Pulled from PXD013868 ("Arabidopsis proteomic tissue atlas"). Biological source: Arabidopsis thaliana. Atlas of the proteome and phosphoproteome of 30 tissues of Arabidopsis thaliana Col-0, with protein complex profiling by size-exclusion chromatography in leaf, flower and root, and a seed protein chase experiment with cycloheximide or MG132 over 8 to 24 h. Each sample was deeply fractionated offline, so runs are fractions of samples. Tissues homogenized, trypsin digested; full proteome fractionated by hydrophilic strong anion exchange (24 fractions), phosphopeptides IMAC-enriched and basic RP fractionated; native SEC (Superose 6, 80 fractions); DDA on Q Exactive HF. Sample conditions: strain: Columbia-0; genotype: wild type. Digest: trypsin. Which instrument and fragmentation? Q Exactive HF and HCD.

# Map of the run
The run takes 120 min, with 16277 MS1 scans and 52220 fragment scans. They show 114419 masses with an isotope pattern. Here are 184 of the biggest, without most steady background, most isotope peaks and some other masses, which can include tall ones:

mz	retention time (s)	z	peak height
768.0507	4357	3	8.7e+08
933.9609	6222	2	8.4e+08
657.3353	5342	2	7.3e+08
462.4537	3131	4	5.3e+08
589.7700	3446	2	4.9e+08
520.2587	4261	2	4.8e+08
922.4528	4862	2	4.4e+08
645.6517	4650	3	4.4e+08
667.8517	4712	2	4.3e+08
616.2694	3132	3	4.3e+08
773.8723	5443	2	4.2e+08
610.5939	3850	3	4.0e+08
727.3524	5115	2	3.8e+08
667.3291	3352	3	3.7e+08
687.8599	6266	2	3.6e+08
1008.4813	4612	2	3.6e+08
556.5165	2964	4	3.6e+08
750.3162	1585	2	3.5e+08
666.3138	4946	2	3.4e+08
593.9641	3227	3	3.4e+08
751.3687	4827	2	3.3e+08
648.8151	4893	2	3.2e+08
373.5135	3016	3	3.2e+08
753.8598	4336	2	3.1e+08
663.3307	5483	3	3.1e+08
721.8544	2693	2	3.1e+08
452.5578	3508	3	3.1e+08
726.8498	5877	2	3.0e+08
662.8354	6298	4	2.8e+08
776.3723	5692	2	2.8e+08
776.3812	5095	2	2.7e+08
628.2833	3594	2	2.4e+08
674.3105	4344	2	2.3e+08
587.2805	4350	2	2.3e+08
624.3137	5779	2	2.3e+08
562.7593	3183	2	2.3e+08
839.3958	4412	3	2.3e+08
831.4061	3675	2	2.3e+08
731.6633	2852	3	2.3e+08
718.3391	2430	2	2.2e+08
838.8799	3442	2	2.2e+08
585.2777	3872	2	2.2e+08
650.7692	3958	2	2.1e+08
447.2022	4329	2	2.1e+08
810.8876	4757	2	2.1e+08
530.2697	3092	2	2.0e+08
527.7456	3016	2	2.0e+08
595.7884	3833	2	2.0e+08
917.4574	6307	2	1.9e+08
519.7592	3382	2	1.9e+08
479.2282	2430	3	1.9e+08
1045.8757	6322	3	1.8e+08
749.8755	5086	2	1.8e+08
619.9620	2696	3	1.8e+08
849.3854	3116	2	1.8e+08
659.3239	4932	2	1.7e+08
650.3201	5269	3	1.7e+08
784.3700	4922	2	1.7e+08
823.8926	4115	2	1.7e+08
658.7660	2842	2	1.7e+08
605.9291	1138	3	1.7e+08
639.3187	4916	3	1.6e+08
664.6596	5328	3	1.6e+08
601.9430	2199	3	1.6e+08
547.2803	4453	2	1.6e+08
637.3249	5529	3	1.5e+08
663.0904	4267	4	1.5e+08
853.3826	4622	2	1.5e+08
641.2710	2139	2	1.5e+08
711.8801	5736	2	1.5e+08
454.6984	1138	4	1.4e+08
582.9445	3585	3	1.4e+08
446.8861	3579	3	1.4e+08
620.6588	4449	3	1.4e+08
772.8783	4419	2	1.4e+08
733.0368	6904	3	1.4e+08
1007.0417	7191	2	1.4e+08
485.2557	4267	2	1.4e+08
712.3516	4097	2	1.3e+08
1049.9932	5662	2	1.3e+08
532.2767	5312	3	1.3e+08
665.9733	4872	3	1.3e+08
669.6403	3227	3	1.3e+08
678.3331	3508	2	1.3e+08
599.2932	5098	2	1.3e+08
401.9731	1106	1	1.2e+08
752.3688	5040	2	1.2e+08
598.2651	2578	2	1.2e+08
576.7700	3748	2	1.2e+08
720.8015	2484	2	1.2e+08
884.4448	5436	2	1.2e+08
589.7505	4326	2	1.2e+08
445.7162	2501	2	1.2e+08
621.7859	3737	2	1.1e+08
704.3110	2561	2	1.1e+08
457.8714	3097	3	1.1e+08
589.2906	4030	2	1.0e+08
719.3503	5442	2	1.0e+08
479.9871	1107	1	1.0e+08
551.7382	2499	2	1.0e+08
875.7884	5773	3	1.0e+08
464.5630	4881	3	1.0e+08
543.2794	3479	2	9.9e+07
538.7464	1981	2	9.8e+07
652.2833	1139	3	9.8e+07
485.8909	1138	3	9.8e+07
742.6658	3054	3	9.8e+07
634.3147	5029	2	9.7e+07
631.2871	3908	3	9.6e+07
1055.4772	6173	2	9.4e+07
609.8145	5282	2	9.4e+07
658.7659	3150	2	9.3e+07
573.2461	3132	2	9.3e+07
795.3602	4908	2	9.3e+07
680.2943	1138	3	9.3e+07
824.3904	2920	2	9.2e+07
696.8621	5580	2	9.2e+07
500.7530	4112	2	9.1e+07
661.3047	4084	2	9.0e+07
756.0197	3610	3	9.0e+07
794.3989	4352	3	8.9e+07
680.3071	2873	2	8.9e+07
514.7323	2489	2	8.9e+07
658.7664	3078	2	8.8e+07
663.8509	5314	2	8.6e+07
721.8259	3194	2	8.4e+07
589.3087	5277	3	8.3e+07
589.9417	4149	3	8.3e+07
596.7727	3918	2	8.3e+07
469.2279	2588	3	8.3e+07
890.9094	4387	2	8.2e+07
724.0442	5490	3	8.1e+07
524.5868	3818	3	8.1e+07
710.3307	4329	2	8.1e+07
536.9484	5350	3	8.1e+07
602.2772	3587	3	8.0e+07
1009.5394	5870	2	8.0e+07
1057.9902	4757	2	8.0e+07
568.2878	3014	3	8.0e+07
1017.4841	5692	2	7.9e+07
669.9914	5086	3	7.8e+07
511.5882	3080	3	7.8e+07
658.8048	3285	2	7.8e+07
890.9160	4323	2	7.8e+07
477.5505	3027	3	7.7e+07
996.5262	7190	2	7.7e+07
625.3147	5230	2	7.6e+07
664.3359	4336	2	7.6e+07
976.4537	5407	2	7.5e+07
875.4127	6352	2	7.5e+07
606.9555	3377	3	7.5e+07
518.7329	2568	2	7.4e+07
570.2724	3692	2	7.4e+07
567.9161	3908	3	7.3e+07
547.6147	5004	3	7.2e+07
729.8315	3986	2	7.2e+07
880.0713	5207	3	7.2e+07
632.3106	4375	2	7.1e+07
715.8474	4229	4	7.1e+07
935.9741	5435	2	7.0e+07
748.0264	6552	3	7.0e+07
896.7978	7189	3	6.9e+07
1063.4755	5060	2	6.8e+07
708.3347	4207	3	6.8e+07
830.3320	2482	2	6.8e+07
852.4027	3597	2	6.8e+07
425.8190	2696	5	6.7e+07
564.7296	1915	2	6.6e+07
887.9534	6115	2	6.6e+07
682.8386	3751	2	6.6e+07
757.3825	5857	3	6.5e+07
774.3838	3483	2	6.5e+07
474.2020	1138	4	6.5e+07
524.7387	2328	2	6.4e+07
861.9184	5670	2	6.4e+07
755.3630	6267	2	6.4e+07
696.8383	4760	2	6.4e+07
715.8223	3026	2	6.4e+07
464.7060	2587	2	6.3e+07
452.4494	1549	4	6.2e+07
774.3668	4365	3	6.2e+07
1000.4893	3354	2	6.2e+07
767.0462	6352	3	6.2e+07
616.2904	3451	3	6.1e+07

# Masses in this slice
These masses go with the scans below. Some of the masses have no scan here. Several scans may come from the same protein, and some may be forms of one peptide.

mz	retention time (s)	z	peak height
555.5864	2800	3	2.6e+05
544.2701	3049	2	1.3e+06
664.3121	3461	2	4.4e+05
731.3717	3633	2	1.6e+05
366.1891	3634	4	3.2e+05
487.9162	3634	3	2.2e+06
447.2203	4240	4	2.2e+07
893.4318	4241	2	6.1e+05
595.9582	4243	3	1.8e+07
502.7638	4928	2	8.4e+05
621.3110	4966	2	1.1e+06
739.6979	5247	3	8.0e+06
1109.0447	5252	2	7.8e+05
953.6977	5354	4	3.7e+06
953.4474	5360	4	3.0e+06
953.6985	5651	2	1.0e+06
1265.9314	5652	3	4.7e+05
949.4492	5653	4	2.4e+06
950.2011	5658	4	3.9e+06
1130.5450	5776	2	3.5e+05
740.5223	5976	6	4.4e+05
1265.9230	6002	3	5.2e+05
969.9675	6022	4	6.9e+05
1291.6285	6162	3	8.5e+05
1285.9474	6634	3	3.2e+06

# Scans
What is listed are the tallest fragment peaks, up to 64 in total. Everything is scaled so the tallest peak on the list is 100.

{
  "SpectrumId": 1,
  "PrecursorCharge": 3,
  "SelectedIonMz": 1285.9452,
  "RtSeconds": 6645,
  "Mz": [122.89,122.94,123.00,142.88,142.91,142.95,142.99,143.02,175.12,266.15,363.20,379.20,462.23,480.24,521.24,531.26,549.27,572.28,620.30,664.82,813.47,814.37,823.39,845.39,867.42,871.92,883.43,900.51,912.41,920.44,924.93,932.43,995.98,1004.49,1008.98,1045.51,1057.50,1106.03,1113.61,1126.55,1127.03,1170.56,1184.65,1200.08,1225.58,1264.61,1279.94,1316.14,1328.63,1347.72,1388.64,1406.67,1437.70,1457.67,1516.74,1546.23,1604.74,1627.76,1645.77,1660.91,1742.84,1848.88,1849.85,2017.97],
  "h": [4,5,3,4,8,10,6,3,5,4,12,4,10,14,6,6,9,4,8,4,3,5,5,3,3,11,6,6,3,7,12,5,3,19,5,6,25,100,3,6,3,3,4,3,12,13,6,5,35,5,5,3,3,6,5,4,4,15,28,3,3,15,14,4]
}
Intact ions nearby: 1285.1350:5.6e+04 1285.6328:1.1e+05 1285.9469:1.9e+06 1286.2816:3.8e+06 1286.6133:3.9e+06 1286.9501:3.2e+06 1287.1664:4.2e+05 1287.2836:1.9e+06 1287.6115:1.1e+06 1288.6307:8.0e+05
Matches: {"[Gln->pyro-Glu]-QPIGTSAQTDKDYKEPPPAPFFEPGELSSWSFYR": "near certain, 99%"}
Annotated peaks: 1106.03: y19++ | 1328.63: y11 | 1645.77: b15 | 1057.50: y18++ | 1004.49: b19++ | 1627.76: b15-H2O | 1848.88: y15 | 480.24: b5 | 1264.61: b23++ | 1225.58: b12 | 924.93: y15++ | 363.20: int PPPA | 871.92: b16++ | 462.23: b5-H2O | 549.27: b6-H2O | 620.30: b7-H2O | 920.44: b17++ | 1457.67: y12 | 1279.94: parent-H2O+++ | 1126.55: b21++ | 521.24: int PFFE | 1045.51: y8 | 1316.14: y22++ | 1516.74: b14 | 823.39: b15++ | 175.12: y1 | 814.37: b15-H2O++ | 932.43: y7 | 1388.64: b13 | 1008.98: y17++ | 572.28: y4 | 664.82: y11++ | 1604.74: y13 | 266.15: int PPA | 379.20: b4 | 995.98: b19-NH3++ | 867.42: b9 | 1200.08: b22++ | 1170.56: y20++ | 1437.70: y24++ | 845.39: y6 | 1742.84: b16

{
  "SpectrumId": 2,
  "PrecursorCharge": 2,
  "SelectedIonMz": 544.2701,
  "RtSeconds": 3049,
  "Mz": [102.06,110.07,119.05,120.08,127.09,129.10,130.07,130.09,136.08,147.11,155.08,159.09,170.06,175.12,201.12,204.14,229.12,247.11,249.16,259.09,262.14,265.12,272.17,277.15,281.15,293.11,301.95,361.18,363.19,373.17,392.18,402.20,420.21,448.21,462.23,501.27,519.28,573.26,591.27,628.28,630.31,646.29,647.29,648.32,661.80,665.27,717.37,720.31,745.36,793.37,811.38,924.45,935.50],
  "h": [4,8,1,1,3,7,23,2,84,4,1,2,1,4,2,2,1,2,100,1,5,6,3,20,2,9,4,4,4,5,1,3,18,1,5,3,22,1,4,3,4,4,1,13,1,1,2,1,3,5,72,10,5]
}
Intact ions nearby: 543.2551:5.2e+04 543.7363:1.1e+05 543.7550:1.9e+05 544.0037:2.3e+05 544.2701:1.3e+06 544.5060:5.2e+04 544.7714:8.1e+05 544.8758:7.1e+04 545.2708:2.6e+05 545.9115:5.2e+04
Matches: {"YIYEVGTDK": "near certain, 99%"}
Annotated peaks: 249.16: a2 | 136.08: imm Y | 811.38: y7 | 519.28: y5 | 277.15: b2 | 420.21: y4 | 648.32: y6 | 293.11: int YE | 129.10: y1-H2O | 265.12: int YE-CO | 373.17: int VGTD | 793.37: y7-H2O | 262.14: y2 | 102.06: imm E | 147.11: y1 | 630.31: y6-H2O | 363.19: y3 | 402.20: y4-H2O | 501.27: y5-H2O | 201.12: int EV-CO | 130.09: y1-NH3 | 392.18: int YEV | 229.12: int EV

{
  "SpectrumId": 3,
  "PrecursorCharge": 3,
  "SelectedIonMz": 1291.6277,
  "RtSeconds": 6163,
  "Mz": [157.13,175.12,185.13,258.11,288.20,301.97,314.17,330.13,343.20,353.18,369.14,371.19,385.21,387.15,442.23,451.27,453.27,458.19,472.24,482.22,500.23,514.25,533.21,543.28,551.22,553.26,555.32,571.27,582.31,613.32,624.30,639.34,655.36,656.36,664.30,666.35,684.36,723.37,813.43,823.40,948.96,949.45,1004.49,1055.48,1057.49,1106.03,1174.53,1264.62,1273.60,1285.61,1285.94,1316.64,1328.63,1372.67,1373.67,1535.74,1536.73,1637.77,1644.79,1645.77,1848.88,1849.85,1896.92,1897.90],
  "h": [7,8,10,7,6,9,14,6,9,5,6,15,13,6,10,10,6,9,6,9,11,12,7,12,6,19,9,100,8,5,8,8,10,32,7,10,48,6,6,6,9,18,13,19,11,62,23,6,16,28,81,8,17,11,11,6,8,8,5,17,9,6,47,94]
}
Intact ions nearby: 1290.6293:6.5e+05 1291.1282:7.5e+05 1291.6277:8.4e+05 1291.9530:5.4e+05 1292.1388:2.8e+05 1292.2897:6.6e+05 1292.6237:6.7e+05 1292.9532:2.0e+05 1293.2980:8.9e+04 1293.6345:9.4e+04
Compared with scan 1, this peptide measures about 17.05 Da heavier. The peaks in common include scan 1's y1, y11, y15, y18++ and y19++.
Matches: {"QPIGTSAQTDKDYKEPPPAPFFEPGELSSWSFYR": "toss-up, 60%", "other": "toss-up, 40%"}
Annotated peaks: 571.27: int PGELSS | 1285.94: parent-NH3+++ | 1106.03: y19++ | 1285.61: parent-H2O+++ | 1174.53: y9 | 1328.63: y11 | 1645.77: b15-NH3 | 1004.49: b19-NH3++ | 514.25: y8-H2O++ | 1057.49: y18++ | 1848.88: y15 | 175.12: y1 | 1536.73: y26-H2O++ | 823.40: b15-NH3++ | 1849.85: b33++ | 1264.62: b23-NH3++ | 1644.79: b15-H2O

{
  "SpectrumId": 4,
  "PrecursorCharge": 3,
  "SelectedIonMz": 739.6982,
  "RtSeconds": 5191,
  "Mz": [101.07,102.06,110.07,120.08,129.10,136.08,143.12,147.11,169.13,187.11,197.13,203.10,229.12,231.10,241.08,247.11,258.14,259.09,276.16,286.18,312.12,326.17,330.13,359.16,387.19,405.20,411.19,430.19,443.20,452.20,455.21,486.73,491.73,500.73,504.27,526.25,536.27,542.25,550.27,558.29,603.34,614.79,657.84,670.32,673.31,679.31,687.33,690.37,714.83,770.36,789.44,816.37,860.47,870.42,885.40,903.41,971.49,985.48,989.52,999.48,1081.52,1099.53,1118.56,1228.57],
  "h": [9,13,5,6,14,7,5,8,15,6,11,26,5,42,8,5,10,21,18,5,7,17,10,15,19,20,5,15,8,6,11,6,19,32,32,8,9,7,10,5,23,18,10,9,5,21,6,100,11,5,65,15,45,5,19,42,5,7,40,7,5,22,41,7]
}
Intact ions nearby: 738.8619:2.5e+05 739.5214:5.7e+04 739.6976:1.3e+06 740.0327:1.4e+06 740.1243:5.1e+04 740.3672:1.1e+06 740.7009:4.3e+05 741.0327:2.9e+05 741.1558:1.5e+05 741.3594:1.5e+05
Matches: {"TEQAKEESPVEEAVSVVEEK": "near certain, 99%"}
Annotated peaks: 690.37: y6 | 789.44: y7 | 860.47: y8 | 231.10: b2 | 903.41: b8 | 1118.56: y10 | 989.52: y9 | 500.73: b9++ | 504.27: y4 | 203.10: y3++ | 603.34: y5 | 1099.53: b10 | 679.31: b12++ | 259.09: int EE | 405.20: y3 | 885.40: b8-H2O | 387.19: y3-H2O | 491.73: b9-H2O++ | 276.16: y2 | 614.79: b11++ | 326.17: int PVE | 169.13: int PV-CO | 359.16: b3 | 816.37: b7 | 430.19: b4 | 129.10: y1-H2O | 102.06: imm E | 714.83: b13++ | 197.13: int PV | 455.21: int PVEE | 657.84: y12++ | 550.27: b10++ | 330.13: int EEA | 258.14: y2-H2O | 101.07: imm Q | 147.11: y1 | 526.25: int PVEEA | 241.08: int EE-H2O | 443.20: b8-H2O++ | 1228.57: b11 | 985.48: y18-NH3++ | 312.12: int EEA-H2O | 452.20: b8++ | 687.33: b6 | 187.11: int VS | 229.12: int VE | 1081.52: b10-H2O | 558.29: b5 | 286.18: int VSV

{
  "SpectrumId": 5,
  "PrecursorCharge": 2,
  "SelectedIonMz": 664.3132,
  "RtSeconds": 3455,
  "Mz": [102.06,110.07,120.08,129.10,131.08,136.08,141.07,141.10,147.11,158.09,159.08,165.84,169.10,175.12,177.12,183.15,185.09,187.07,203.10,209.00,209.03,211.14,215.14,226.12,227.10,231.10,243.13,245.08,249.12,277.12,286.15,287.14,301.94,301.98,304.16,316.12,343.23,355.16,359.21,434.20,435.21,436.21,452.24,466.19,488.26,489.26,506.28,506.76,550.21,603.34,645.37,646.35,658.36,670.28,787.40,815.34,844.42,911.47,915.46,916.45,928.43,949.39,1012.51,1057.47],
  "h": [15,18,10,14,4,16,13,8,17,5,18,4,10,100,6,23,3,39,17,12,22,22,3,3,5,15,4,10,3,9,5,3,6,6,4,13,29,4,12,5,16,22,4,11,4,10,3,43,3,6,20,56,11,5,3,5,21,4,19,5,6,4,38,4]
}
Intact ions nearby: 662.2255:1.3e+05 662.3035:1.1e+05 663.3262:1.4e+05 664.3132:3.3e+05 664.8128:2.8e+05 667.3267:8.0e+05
Matches: {"ADEPAGEWEPVK": "near certain, 99%"}
Annotated peaks: 506.76: y9++ | 187.07: b2 | 1012.51: y9 | 343.23: y3 | 844.42: y7 | 915.46: y8 | 159.08: a2 | 147.11: y1 | 102.06: imm E | 129.10: y1-H2O | 316.12: b3 | 658.36: y5 | 466.19: b5-H2O | 670.28: int PAGEWE | 355.16: int EPAG | 787.40: y6 | 226.12: int PAG

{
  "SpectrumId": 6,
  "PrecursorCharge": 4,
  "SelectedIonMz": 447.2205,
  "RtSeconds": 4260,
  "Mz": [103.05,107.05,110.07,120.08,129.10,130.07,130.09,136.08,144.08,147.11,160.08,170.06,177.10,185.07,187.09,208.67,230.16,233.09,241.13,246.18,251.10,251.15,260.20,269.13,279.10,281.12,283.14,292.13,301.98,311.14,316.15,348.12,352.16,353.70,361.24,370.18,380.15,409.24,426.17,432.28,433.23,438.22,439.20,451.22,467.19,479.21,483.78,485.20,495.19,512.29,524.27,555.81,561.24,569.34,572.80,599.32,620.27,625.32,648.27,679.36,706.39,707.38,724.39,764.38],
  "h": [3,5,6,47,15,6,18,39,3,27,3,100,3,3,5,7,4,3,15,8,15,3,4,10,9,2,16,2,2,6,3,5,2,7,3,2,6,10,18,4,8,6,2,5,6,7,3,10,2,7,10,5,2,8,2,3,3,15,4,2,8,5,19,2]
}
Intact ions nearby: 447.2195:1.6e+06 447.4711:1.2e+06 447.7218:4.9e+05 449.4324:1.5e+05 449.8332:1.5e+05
Matches: {"FYDYSSGFLHHATIK": "near certain, 99%"}
Annotated peaks: 120.08: imm F | 136.08: imm Y | 147.11: y1 | 426.17: b3 | 130.09: y1-NH3 | 283.14: a2 | 129.10: y1-H2O | 569.34: y5 | 353.70: y6++ | 512.29: y9++ | 110.07: imm H | 311.14: b2 | 555.81: y10++ | 260.20: y2 | 432.28: y4 | 599.32: y11++ | 483.78: y8++ | 361.24: y3 | 292.13: int SGF

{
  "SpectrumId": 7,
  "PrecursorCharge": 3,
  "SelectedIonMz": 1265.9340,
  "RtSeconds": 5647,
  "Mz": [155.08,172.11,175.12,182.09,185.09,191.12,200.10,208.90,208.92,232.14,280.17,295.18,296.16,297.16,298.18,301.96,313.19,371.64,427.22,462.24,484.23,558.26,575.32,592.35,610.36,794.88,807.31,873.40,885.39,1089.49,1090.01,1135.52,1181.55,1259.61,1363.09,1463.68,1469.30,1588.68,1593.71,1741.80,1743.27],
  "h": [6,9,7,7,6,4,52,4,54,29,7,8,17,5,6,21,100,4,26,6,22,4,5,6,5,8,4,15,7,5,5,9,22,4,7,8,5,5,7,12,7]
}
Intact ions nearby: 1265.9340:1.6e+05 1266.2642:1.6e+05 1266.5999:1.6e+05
Matches: {"QALPSIEMSLDTFPSPGGYNTPEQVHLTQGDHDGR at M+1": "very likely, 90%"}
Annotated peaks: 313.19: b3 | 200.10: b2 | 232.14: y2 | 427.22: int PSIE | 484.23: y4 | 1181.55: y22++ | 296.16: b3-NH3 | 1741.80: y32++ | 1135.52: y10 | 172.11: a2 | 794.88: y14++ | 295.18: b3-H2O | 885.39: y8 | 1363.09: y25++ | 175.12: y1 | 182.09: b2-H2O | 155.08: int PG | 298.18: int LPS | 592.35: b6-H2O | 185.09: int PS | 610.36: b6 | 1089.49: y20++ | 1259.61: parent-H2O+++ | 558.26: int PSIEM

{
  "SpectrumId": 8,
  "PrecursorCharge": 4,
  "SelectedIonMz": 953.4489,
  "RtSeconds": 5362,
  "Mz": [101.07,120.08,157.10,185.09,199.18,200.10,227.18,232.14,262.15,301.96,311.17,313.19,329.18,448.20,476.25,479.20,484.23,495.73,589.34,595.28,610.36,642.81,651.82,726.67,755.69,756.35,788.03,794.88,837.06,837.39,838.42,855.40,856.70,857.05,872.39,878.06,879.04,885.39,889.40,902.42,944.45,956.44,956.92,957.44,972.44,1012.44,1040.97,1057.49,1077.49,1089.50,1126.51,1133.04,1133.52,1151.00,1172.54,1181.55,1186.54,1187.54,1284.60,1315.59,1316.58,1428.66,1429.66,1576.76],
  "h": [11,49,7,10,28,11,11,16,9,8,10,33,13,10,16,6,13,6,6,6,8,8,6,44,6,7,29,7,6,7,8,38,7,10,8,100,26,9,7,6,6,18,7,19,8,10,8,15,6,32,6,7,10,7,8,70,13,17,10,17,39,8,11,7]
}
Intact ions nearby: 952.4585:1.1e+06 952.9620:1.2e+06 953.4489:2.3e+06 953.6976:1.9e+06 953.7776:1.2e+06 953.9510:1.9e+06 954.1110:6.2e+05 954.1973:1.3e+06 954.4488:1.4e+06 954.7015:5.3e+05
Matches: {"QALPSIEM[Oxidation]SLDTFPSPGGYNTPEQVHLTQGDHDGR": "very likely, 90%"}
Annotated peaks: 1181.55: y22++ | 120.08: imm F | 726.67: y20+++ | 313.19: b3 | 1089.50: y20++ | 788.03: y22+++ | 957.44: b9-NH3 isotope | 956.44: b9-NH3 | 232.14: y2 | 484.23: y4 | 101.07: a1 | 200.10: b2 | 1284.60: b12-H2O | 185.09: int PS | 885.39: y8 | 1172.54: y22-H2O++ | 610.36: b6 | 1040.97: y19++ | 794.88: y14++ | 1133.04: y21++ | 157.10: int PS-CO | 902.42: y16++ | 755.69: y21+++ | 837.06: y23+++

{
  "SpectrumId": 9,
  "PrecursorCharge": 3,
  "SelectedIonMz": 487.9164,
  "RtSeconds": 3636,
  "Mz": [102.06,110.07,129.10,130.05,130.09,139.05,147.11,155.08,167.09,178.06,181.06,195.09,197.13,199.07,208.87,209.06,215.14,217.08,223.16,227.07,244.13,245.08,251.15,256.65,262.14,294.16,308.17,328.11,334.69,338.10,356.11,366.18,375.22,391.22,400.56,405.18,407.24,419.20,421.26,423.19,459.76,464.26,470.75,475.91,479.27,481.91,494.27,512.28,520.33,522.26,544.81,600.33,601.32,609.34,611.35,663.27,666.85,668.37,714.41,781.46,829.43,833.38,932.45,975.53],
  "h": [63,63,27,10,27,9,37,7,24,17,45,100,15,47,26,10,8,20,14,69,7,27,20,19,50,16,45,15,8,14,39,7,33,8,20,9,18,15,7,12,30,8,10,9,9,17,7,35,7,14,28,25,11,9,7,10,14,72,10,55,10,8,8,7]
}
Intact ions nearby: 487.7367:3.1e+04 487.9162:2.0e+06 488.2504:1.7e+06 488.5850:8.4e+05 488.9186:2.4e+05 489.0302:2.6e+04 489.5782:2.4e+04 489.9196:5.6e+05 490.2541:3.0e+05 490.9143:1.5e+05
Matches: {"EDELGHIGVHLDK": "near certain, 99%"}
Annotated peaks: 195.09: int GH | 668.37: y6 | 227.07: b2-H2O | 102.06: a1 | 110.07: imm H | 781.46: y7 | 262.14: y2 | 308.17: int LGH | 356.11: b3-H2O | 147.11: y1 | 512.28: y4 | 375.22: y3 | 459.76: y8++ | 544.81: y10++ | 130.09: y1-NH3 | 129.10: y1-H2O | 245.08: b2 | 600.33: y11-H2O++ | 167.09: int GH-CO | 217.08: a2 | 251.15: int HI | 256.65: y4++ | 407.24: int HIGV | 481.91: parent-H2O+++ | 294.16: int GVH | 223.16: int HI-CO | 666.85: y12++ | 663.27: b6-H2O | 479.27: y9-H2O++ | 609.34: y11++ | 833.38: b8-H2O | 334.69: y6++ | 932.45: b9-H2O | 975.53: y9 | 366.18: int HLD | 611.35: y5 | 421.26: int LGHI | 494.27: y4-H2O | 244.13: y2-H2O

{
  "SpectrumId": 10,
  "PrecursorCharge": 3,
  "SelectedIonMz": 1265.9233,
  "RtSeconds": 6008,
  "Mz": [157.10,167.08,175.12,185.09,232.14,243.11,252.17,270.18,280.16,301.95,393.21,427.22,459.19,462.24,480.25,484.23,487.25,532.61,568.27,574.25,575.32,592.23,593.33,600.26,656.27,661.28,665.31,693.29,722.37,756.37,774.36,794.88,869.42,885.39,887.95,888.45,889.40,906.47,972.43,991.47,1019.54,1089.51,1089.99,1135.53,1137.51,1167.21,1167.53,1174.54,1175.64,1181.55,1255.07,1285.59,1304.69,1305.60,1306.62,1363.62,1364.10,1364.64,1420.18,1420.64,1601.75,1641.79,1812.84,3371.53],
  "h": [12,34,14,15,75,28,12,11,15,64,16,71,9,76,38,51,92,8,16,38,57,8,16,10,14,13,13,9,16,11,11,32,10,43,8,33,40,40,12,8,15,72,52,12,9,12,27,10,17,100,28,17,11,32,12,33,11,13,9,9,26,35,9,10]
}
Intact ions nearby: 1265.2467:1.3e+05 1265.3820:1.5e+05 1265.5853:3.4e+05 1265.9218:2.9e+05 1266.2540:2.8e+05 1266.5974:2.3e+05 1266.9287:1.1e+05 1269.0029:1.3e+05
Compared with scan 8, this peptide measures about 15.02 Da lighter. Shared peaks include that scan's y2, y4, y8, y14++, y20++ and y22++.
Matches: {"Q[Deamidated]ALPSIEMSLDTFPSPGGYNTPEQVHLTQGDHDGR": "toss-up, 60%", "QALPSIEMSLDTFPSPGGYNTPEQVHLTQGDHDGR at M+1": "long shot, 30%"}
Deamidation and a 13C precursor both add about 1 Da.
Annotated peaks under the best match: 1181.55: y22++ | 232.14: y2 | 1089.51: y20++ | 427.22: int PSIE | 484.23: y4 | 885.39: y8 | 480.25: b5-H2O | 1305.60: y24++ | 794.88: y14++ | 1255.07: y23++ | 1601.75: b15-NH3 | 722.37: b7-H2O | 568.27: y10++ | 593.33: b6-H2O | 393.21: b4-H2O | 656.27: y6 | 175.12: y1 | 1135.53: y10 | 1812.84: b18-NH3

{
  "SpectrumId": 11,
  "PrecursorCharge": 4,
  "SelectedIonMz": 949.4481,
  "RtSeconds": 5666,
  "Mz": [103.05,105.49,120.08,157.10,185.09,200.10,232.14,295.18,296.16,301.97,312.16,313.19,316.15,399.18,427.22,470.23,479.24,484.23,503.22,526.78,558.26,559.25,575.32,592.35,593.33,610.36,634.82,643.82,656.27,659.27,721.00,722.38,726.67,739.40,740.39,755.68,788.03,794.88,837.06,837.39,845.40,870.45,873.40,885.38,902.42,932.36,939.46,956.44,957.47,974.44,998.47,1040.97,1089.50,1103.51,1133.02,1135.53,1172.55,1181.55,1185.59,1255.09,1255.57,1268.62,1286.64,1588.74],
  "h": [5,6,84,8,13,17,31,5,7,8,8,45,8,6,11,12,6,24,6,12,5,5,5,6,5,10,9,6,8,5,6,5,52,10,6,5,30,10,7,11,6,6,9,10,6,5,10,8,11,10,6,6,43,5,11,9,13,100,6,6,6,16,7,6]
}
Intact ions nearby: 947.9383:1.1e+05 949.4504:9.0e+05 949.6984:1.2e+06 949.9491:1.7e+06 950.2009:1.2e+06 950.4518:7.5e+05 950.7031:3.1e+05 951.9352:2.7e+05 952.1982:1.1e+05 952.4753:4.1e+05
Compared with scan 8, this peptide measures about 16.00 Da lighter. Shared peaks include that scan's y19++, y20++, y20+++, y21++, y21+++, y22++, y22+++ and y23+++.
Matches: {"QALPSIEMSLDTFPSPGGYNTPEQVHLTQGDHDGR": "near certain, 99%"}
Annotated peaks: 1181.55: y22++ | 120.08: imm F | 726.67: y20+++ | 313.19: b3 | 1089.50: y20++ | 232.14: y2 | 788.03: y22+++ | 484.23: y4 | 200.10: b2 | 1268.62: b12-H2O | 1172.55: y22-H2O++ | 185.09: int PS | 427.22: int PSIE | 837.39: y23+++ isotope | 957.47: b9 | 1133.02: y21++ | 885.38: y8 | 739.40: b7 | 610.36: b6 | 939.46: b9-H2O | 794.88: y14++ | 1135.53: y10 | 157.10: int PS-CO | 656.27: y6 | 316.15: int SLD | 1286.64: b12 | 837.06: y23+++ | 296.16: b3-NH3 | 845.40: y15++ | 998.47: y9 | 1185.59: b11 | 1588.74: y14 | 870.45: b8 | 1040.97: y19++ | 902.42: y16++ | 592.35: b6-H2O | 1255.09: y23++ | 295.18: b3-H2O | 722.38: b7-NH3 | 755.68: y21+++ | 559.25: y10-H2O++ | 558.26: int PSIEM | 593.33: b6-NH3

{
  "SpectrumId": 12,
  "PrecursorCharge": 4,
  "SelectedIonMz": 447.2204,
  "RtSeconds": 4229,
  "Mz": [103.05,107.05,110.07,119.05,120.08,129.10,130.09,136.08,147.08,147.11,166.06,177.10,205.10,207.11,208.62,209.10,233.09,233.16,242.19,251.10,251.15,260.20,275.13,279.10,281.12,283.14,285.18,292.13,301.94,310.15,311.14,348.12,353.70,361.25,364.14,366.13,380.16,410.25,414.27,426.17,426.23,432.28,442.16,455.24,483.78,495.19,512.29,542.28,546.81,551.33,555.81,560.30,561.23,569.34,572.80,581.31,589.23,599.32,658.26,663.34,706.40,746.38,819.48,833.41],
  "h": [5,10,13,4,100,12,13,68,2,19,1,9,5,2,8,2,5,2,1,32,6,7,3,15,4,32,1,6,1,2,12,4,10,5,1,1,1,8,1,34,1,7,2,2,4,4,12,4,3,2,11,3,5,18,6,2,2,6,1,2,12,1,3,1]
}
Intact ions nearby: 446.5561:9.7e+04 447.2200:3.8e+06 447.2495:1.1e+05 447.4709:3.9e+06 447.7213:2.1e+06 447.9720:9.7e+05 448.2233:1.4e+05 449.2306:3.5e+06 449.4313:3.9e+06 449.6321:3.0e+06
The same precursor as scan 6. Recurring here: scan 6's y3, y4, y5, y6++, y8++, y9++, y10++ and y11++.
Matches: {"FYDYSSGFLHHATIK": "near certain, 99%"}
Annotated peaks: 120.08: imm F | 136.08: imm Y | 426.17: b3 | 251.10: int YS | 283.14: a2 | 147.11: y1 | 569.34: y5 | 279.10: int YD | 130.09: y1-NH3 | 110.07: imm H | 129.10: y1-H2O | 512.29: y9++ | 706.40: y6 | 311.14: b2 | 555.81: y10++ | 353.70: y6++ | 177.10: int GF-CO | 410.25: y7++ | 432.28: y4 | 260.20: y2 | 292.13: int SGF | 599.32: y11++ | 205.10: int GF | 233.09: int YS-H2O | 361.25: y3 | 483.78: y8++ | 348.12: int DYS-H2O | 275.13: int HH | 819.48: y7 | 546.81: y10-H2O++ | 442.16: int YDY | 310.15: int HAT | 551.33: y5-H2O | 589.23: b4 | 209.10: int HA | 455.24: int GFLH | 366.13: int DYS | 242.19: y2-H2O | 414.27: y4-H2O | 285.18: y5++ | 658.26: b5-H2O

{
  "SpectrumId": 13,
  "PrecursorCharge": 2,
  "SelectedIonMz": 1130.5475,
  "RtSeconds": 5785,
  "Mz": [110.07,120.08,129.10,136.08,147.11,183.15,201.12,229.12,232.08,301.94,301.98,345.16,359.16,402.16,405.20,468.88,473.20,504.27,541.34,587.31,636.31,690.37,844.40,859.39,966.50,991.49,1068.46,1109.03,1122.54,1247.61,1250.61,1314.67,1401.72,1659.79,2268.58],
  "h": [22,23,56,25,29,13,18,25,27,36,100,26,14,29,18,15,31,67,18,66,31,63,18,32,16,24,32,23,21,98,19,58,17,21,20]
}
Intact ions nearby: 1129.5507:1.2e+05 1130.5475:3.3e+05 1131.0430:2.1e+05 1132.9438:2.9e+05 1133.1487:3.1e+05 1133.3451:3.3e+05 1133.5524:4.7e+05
Matches: {"[Carbamyl]-TEQAKEESPVEEAVSVVEEK": "long shot, 35%", "other": "likely, 65%"}
Annotated peaks: 504.27: y4 | 690.37: y6 | 1314.67: y12 | 129.10: y1-H2O | 859.39: b7 | 473.20: b4 | 147.11: y1 | 402.16: b3 | 1659.79: y15 | 405.20: y3 | 1401.72: y13

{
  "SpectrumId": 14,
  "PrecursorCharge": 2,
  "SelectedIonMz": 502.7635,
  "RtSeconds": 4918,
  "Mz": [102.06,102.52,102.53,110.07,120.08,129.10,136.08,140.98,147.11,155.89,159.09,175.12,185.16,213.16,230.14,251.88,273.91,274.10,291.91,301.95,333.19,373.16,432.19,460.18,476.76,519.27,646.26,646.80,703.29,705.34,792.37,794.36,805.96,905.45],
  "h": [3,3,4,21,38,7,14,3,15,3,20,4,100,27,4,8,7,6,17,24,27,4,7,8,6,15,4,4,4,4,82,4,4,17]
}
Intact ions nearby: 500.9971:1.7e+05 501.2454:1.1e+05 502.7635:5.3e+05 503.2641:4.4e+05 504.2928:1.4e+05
Matches: {"VLSADWWK": "near certain, 99%"}
Annotated peaks: 185.16: a2 | 792.37: y6 | 213.16: b2 | 333.19: y2 | 159.09: imm W | 905.45: y7 | 147.11: y1 | 519.27: y3 | 460.18: int SADW | 129.10: y1-H2O | 274.10: int SAD | 705.34: y5

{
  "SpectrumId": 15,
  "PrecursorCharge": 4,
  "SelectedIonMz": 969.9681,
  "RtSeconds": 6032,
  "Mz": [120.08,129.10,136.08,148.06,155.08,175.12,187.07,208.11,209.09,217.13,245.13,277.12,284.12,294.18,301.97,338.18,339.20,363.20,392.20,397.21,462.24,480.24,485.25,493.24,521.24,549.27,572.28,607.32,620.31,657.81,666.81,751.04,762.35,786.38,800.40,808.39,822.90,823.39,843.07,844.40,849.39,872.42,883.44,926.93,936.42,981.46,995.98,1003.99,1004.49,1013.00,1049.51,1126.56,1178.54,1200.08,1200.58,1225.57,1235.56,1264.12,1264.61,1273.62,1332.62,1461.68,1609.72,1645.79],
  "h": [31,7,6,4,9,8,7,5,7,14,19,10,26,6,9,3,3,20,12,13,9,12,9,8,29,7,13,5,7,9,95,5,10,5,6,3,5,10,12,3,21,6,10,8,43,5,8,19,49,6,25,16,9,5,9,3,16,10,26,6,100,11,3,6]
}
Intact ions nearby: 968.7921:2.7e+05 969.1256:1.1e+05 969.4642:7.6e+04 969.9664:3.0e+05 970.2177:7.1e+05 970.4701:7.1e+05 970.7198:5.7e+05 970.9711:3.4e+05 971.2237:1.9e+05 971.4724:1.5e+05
Matches: {"QPIGTSAQTDKDYKEPPPAPFFEPGELSSW[Trp->Kynurenin]SFYR": "toss-up, 40%", "other": "toss-up, 60%"}
Annotated peaks: 1332.62: y11 | 666.81: y11++ | 1004.49: b19-NH3++ | 936.42: y7 | 120.08: imm F | 521.24: int PFFE | 284.12: int EPG | 1264.61: b23-NH3++ | 1049.51: y8 | 849.39: y6 | 363.20: int PPPA | 245.13: int PF | 1003.99: b19-H2O++ | 1235.56: y10 | 1126.56: b21-NH3++ | 217.13: int PF-CO | 572.28: y4 | 397.21: int PGEL | 392.20: int PFF | 480.24: b5-NH3 | 1461.68: y12 | 277.12: int FE | 823.39: b15-NH3++ | 1264.12: b23-H2O++ | 762.35: y5 | 155.08: int PG | 1178.54: y9 | 1200.58: b22-NH3++ isotope | 657.81: y11-H2O++ | 485.25: y3 | 175.12: y1 | 926.93: y15++ | 209.09: b2-NH3 | 187.07: int GE | 1013.00: b19++ | 136.08: imm Y | 1645.79: b15-NH3 | 1200.08: b22-NH3++ | 822.90: b15-H2O++ | 607.32: int PPPAPF | 981.46: b10-H2O | 208.11: b2-H2O | 338.18: y2 | 339.20: b3 | 1225.57: b12-NH3

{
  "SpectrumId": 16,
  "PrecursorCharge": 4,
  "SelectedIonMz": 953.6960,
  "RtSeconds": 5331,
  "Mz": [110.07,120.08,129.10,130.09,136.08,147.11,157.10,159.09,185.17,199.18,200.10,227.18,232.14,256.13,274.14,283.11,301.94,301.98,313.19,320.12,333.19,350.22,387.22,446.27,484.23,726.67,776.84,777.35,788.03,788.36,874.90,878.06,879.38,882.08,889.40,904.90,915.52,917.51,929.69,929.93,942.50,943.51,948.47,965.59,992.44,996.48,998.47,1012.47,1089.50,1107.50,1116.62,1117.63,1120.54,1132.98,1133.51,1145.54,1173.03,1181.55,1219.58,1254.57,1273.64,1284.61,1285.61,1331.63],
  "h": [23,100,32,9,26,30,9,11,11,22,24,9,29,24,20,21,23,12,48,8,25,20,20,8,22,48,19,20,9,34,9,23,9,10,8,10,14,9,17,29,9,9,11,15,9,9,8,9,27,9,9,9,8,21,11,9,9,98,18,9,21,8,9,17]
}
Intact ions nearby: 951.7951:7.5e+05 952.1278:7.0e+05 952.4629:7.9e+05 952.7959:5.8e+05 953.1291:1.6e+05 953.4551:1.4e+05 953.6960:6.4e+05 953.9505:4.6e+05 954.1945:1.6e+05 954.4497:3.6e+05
Matches: {"QALPSIEM[Oxidation]SLDTFPSPGGYNTPEQVHLTQGDHDGR at M+1": "toss-up, 60%", "other": "toss-up, 40%"}
Annotated peaks: 120.08: imm F | 1181.55: y22++ | 726.67: y20+++ | 313.19: b3 | 788.36: y22+++ isotope | 232.14: y2 | 1089.50: y20++ | 136.08: imm Y | 200.10: b2 | 110.07: imm H | 484.23: y4 | 350.22: int VHL | 1173.03: y22-NH3++ | 1012.47: y18++ | 1285.61: b12-NH3 | 788.03: y22+++ | 320.12: y6-NH3++ | 998.47: y9 | 1284.61: b12-H2O

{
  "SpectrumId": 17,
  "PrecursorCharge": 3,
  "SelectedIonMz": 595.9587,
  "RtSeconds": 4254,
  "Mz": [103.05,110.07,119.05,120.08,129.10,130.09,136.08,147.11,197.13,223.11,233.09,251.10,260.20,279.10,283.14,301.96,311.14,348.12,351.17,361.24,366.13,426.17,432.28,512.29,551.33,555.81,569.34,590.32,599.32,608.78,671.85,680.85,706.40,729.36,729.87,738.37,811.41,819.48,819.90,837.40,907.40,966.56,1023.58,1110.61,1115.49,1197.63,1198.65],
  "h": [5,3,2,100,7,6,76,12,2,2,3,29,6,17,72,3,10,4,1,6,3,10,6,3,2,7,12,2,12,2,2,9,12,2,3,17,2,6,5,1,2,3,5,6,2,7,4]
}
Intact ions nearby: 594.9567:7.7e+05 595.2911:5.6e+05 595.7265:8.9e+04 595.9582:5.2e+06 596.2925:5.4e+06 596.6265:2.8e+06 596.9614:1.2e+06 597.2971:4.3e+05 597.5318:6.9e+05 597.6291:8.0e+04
The same neutral mass as scan 6, in a different charge state and at about the same time. Shared peaks include scan 6's y1, y2, y3, y4, y5, y9++, y10++ and y11++.
Matches: {"FYDYSSGFLHHATIK": "near certain, 99%"}
Annotated peaks: 120.08: imm F | 136.08: imm Y | 283.14: a2 | 251.10: int YS | 738.37: y13++ | 279.10: int YD | 599.32: y11++ | 569.34: y5 | 147.11: y1 | 706.40: y6 | 426.17: b3 | 311.14: b2 | 680.85: y12++ | 129.10: y1-H2O | 1197.63: y11 | 555.81: y10++ | 361.24: y3 | 260.20: y2 | 432.28: y4 | 1110.61: y10 | 819.48: y7 | 130.09: y1-NH3 | 819.90: y14++ | 1023.58: y9 | 348.12: int DYS-H2O | 366.13: int DYS | 110.07: imm H | 729.87: y13-H2O++ isotope | 966.56: y8 | 512.29: y9++ | 233.09: int YS-H2O | 590.32: y11-H2O++ | 729.36: y13-H2O++ | 671.85: y12-H2O++ | 551.33: y5-H2O | 223.11: int YS-CO

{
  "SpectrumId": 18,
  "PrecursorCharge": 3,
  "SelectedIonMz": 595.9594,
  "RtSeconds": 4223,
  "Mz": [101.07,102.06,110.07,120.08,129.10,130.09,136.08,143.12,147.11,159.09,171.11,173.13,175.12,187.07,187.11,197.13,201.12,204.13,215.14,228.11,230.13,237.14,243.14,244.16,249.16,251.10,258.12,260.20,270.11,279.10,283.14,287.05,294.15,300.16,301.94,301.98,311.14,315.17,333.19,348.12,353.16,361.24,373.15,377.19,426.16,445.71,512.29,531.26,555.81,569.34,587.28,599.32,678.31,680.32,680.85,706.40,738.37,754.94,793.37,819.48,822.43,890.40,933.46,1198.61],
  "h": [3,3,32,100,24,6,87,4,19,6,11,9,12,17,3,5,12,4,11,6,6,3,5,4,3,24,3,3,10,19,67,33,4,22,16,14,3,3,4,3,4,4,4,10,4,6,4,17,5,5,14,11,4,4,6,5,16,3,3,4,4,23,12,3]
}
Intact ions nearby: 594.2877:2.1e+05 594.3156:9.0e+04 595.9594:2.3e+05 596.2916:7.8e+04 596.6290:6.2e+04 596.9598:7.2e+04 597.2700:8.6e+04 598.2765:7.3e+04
The same precursor as scan 17. Shared peaks include that scan's y5, y6, y7, y9++, y10++, y11++, y12++ and y13++.
Matches: {"FYDYSSGFLHHATIK": "near certain, 99%"}
Annotated peaks: 120.08: imm F | 136.08: imm Y | 283.14: a2 | 110.07: imm H | 129.10: y1-H2O | 251.10: int YS | 279.10: int YD | 147.11: y1 | 738.37: y13++ | 215.14: int TI | 599.32: y11++ | 130.09: y1-NH3 | 680.85: y12++ | 569.34: y5 | 197.13: int TI-H2O | 706.40: y6 | 555.81: y10++ | 512.29: y9++ | 426.16: b3 | 819.48: y7 | 361.24: y3 | 260.20: y2 | 311.14: b2

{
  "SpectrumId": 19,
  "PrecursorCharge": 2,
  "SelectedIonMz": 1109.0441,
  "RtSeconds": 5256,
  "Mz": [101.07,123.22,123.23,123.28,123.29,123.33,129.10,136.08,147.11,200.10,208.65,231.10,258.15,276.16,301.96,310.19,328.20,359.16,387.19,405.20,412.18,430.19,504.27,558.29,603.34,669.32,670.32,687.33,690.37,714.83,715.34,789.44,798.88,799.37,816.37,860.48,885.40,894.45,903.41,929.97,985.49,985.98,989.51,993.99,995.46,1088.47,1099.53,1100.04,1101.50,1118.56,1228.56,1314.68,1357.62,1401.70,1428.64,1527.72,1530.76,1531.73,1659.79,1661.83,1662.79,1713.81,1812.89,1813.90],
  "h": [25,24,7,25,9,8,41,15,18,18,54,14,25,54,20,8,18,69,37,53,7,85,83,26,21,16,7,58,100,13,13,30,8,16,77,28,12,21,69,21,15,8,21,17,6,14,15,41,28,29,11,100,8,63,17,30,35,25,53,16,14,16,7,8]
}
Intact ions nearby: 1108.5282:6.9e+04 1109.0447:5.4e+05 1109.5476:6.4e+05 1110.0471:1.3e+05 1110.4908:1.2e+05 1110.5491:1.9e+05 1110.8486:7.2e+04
Same neutral mass as scan 4, in a different charge state. Recurring here: that scan's y3, y4, y5, y6, y7, y8, y9 and y10.
Matches: {"TEQAKEESPVEEAVSVVEEK": "near certain, 99%"}
Annotated peaks: 1314.68: y12 | 690.37: y6 | 430.19: b4 | 504.27: y4 | 816.37: b7 | 359.16: b3 | 903.41: b8 | 1401.70: y13 | 687.33: b6 | 276.16: y2 | 1659.79: y15 | 405.20: y3 | 1100.04: parent-H2O++ | 129.10: y1-H2O | 387.19: y3-H2O | 1530.76: y14 | 789.44: y7 | 1527.72: b14 | 1118.56: y10 | 860.48: y8 | 558.29: b5 | 101.07: imm Q | 258.15: y2-H2O | 603.34: y5 | 894.45: y16++ | 989.51: y9 | 929.97: y17++ | 200.10: int QA | 147.11: y1 | 328.20: int QAK | 993.99: y18++ | 1428.64: b13 | 1713.81: b16 | 799.37: b15-NH3++ | 669.32: b6-H2O | 1099.53: b10 | 985.49: y18-NH3++ | 231.10: b2 | 715.34: b13++ isotope | 714.83: b13++ | 885.40: b8-H2O | 1228.56: b11 | 1357.62: b12 | 1813.90: b17 isotope | 798.88: b15-H2O++ | 412.18: b4-H2O | 670.32: b6-NH3 | 1812.89: b17

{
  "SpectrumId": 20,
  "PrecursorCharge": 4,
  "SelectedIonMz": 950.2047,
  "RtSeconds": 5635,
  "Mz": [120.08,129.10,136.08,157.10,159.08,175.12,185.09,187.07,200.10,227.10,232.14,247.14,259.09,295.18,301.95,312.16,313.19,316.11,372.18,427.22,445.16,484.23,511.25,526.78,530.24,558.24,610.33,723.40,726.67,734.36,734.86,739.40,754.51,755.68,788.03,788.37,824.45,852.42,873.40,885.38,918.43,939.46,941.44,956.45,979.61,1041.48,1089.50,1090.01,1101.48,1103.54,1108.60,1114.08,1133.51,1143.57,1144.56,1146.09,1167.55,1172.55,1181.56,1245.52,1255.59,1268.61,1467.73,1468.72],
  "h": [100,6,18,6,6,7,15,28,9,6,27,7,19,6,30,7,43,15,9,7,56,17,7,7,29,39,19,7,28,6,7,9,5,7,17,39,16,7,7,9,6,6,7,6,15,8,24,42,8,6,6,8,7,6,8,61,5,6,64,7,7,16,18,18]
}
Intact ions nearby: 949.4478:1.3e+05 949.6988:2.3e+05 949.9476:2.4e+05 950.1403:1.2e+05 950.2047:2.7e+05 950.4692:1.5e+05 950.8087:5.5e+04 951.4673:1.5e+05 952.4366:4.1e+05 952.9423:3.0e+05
Matches: {"QALPSIEMSLDTFPSPGGYNTPEQVHLTQGDHDGR at M+3": "very likely, 85%", "other": "long shot, 15%"}
Annotated peaks: 120.08: imm F | 1181.56: y22++ | 313.19: b3 | 788.37: y22+++ isotope | 726.67: y20+++ | 232.14: y2 | 1089.50: y20++ | 136.08: imm Y | 788.03: y22+++ | 484.23: y4 | 1268.61: b12-H2O | 185.09: int PS | 739.40: b7 | 200.10: b2 | 885.38: y8 | 852.42: b8-H2O | 755.68: y21+++ | 175.12: y1 | 1172.55: y22-H2O++ | 157.10: int PS-CO | 295.18: b3-H2O | 939.46: b9-H2O | 227.10: int PE

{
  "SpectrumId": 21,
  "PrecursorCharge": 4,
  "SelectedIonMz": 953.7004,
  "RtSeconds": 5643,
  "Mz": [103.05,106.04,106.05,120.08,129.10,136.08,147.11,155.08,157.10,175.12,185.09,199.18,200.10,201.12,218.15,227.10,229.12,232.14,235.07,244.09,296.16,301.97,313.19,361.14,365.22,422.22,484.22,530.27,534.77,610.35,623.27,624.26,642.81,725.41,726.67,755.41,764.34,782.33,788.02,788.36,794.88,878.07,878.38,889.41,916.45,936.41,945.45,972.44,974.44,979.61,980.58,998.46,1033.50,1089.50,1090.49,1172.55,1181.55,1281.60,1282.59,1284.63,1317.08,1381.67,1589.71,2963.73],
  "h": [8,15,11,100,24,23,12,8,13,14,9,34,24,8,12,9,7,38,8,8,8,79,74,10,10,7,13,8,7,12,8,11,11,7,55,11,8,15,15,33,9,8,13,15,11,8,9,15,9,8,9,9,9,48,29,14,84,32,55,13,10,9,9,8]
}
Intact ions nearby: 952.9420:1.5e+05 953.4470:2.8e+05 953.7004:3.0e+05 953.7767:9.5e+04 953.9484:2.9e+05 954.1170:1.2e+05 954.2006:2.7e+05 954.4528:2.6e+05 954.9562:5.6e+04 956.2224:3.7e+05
Matches: {"QALPSIEM[Oxidation]SLDTFPSPGGYNTPEQVHLTQGDHDGR at M+1": "very likely, 90%"}
Annotated peaks: 120.08: imm F | 313.19: b3 | 726.67: y20+++ | 1089.50: y20++ | 232.14: y2 | 788.36: y22+++ isotope | 200.10: b2 | 136.08: imm Y | 788.02: y22+++ | 175.12: y1 | 1172.55: y22-H2O++ | 157.10: int PS-CO | 484.22: y4 | 610.35: b6 | 227.10: int PE | 794.88: y14++ | 185.09: int PS | 998.46: y9 | 155.08: int PG | 296.16: b3-NH3 | 201.12: int SI | 235.07: int M[Oxidation]S | 229.12: int LD

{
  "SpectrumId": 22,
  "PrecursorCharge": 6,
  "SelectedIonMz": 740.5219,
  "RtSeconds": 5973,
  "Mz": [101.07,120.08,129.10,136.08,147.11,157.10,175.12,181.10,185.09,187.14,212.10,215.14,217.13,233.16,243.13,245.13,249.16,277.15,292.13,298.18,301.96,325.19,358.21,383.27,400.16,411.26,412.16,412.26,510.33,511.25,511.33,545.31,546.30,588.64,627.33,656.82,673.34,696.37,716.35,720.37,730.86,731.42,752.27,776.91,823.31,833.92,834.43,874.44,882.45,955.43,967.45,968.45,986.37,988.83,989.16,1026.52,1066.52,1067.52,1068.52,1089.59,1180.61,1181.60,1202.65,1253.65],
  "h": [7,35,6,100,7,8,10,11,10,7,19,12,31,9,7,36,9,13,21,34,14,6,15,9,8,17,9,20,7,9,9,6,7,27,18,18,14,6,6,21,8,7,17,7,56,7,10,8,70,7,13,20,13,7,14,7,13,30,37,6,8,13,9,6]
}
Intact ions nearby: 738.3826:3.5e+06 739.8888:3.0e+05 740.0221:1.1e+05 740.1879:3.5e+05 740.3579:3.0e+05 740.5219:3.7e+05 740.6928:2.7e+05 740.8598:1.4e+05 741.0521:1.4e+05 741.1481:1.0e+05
Matches: {"FM[Oxidation]EPC[Carbamidomethyl]AAYQPFIFAAGNHEIDFVPNIGEPHAFKPYTHR at M+3": "likely, 75%", "FM[Oxidation]EPC[Carbamidomethyl]AAYQPFIFAAGN[Deamidated]HEIDFVPNIGEPHAFKPYTHR at M+2": "long shot, 10%", "other": "long shot, 15%"}
Deamidation and a 13C precursor both add about 1 Da.
Annotated peaks under the best match: 136.08: imm Y | 882.45: y15++ | 823.31: b7 | 245.13: int PF | 120.08: imm F | 217.13: int PF-CO | 588.64: y15+++ | 292.13: int YQ | 720.37: y12++ | 212.10: int PN | 627.33: y10++ | 752.27: b6 | 358.21: int PFI | 989.16: y26+++ isotope | 673.34: y5 | 986.37: b8 | 215.14: int EI-CO | 175.12: y1 | 834.43: y14++ isotope | 511.25: int PNIGE | 400.16: int PC[Carbamidomethyl]AA | 776.91: y13++ | 1026.52: y27+++ | 243.13: int EI | 101.07: imm Q | 988.83: y26+++ | 833.92: y14++ | 1253.65: y10 | 325.19: int PNI

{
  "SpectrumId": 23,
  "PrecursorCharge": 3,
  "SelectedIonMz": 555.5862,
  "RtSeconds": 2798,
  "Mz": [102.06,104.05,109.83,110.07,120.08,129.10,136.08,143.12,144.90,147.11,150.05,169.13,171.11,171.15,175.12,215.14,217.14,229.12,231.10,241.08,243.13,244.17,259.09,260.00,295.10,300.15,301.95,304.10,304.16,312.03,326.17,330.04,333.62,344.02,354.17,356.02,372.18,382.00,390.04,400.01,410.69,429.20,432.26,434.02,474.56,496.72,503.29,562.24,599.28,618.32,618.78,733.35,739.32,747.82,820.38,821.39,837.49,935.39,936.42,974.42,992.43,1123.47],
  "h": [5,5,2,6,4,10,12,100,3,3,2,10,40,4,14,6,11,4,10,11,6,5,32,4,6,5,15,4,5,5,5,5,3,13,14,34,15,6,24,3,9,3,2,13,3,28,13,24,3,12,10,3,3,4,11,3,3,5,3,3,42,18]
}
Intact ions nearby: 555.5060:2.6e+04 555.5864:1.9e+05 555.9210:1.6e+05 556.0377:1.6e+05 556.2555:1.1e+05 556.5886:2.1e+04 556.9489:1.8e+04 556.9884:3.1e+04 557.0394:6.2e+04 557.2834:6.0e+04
Matches: {"AVEELMGDSDDAKER": "near certain, 99%"}
Annotated peaks: 143.12: a2 | 992.43: y9 | 171.11: b2 | 259.09: int EE | 496.72: y9++ | 562.24: y10++ | 1123.47: y10 | 372.18: int EEL | 175.12: y1 | 354.17: int EEL-H2O | 503.29: y4 | 618.32: y5 | 820.38: y7 | 241.08: int EE-H2O | 231.10: int EE-CO | 618.78: y11++ | 410.69: y7++ | 215.14: int EL-CO | 243.13: int EL | 300.15: b3 | 102.06: imm E | 935.39: y8 | 104.05: imm M | 304.16: y2 | 304.10: int MGD | 229.12: int VE | 747.82: y13++ | 733.35: y6 | 429.20: b4 | 974.42: y9-H2O | 432.26: y3

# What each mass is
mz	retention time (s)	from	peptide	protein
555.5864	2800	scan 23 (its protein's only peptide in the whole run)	AVEELMGDSDDAKER	UGT73C3 (rests on one peptide)
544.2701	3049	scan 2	YIYEVGTDK	PAP6
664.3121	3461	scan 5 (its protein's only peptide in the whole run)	ADEPAGEWEPVK	T17F3.7 (rests on one peptide)
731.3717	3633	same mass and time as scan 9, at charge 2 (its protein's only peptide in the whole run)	EDELGHIGVHLDK	KCS3 (rests on one peptide)
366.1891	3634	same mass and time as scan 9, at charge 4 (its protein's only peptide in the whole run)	EDELGHIGVHLDK	KCS3 (rests on one peptide)
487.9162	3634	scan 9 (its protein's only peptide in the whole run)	EDELGHIGVHLDK	KCS3 (rests on one peptide)
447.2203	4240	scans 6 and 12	FYDYSSGFLHHATIK	PAP6
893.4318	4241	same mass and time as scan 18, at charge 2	FYDYSSGFLHHATIK	PAP6
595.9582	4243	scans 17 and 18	FYDYSSGFLHHATIK	PAP6
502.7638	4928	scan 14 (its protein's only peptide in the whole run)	VLSADWWK	WDR12 (rests on one peptide)
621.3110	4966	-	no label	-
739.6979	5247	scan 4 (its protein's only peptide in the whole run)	TEQAKEESPVEEAVSVVEEK	COX6B-1 (rests on one peptide)
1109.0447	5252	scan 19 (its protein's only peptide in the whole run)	TEQAKEESPVEEAVSVVEEK	COX6B-1 (rests on one peptide)
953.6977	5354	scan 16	QALPSIEM[Oxidation]SLDTFPSPGGYNTPEQVHLTQGDHDGR at M+1 (uncertain)	PAP6, if the peptide is right
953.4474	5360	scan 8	QALPSIEM[Oxidation]SLDTFPSPGGYNTPEQVHLTQGDHDGR	PAP6
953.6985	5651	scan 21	QALPSIEM[Oxidation]SLDTFPSPGGYNTPEQVHLTQGDHDGR at M+1	PAP6
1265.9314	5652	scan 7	QALPSIEMSLDTFPSPGGYNTPEQVHLTQGDHDGR at M+1	PAP6
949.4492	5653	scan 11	QALPSIEMSLDTFPSPGGYNTPEQVHLTQGDHDGR	PAP6
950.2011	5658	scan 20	QALPSIEMSLDTFPSPGGYNTPEQVHLTQGDHDGR at M+3	PAP6
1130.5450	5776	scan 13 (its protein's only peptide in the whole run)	[Carbamyl]-TEQAKEESPVEEAVSVVEEK (only a guess)	COX6B-1, if the peptide is right (rests on one peptide)
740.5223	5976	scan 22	FM[Oxidation]EPC[Carbamidomethyl]AAYQPFIFAAGNHEIDFVPNIGEPHAFKPYTHR at M+3 (uncertain)	PAP6
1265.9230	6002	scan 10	Q[Deamidated]ALPSIEMSLDTFPSPGGYNTPEQVHLTQGDHDGR (uncertain)	PAP6
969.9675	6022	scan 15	QPIGTSAQTDKDYKEPPPAPFFEPGELSSW[Trp->Kynurenin]SFYR (only a guess)	PIP1-3, if the peptide is right
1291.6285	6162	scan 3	QPIGTSAQTDKDYKEPPPAPFFEPGELSSWSFYR (uncertain)	PIP1-3, if the peptide is right
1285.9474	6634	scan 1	[Gln->pyro-Glu]-QPIGTSAQTDKDYKEPPPAPFFEPGELSSWSFYR	PIP1-3

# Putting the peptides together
- Scans 2, 6, 7, 8, 10, 11, 12, 17, 18, 20, 21 and 22: 4 peptides of Purple acid phosphatase 6 (PAP6, Q9C510). These scans cover residues 29-63, 108-122, 130-138 and 213-250 of its 466 residues. Scan 16 may belong here too.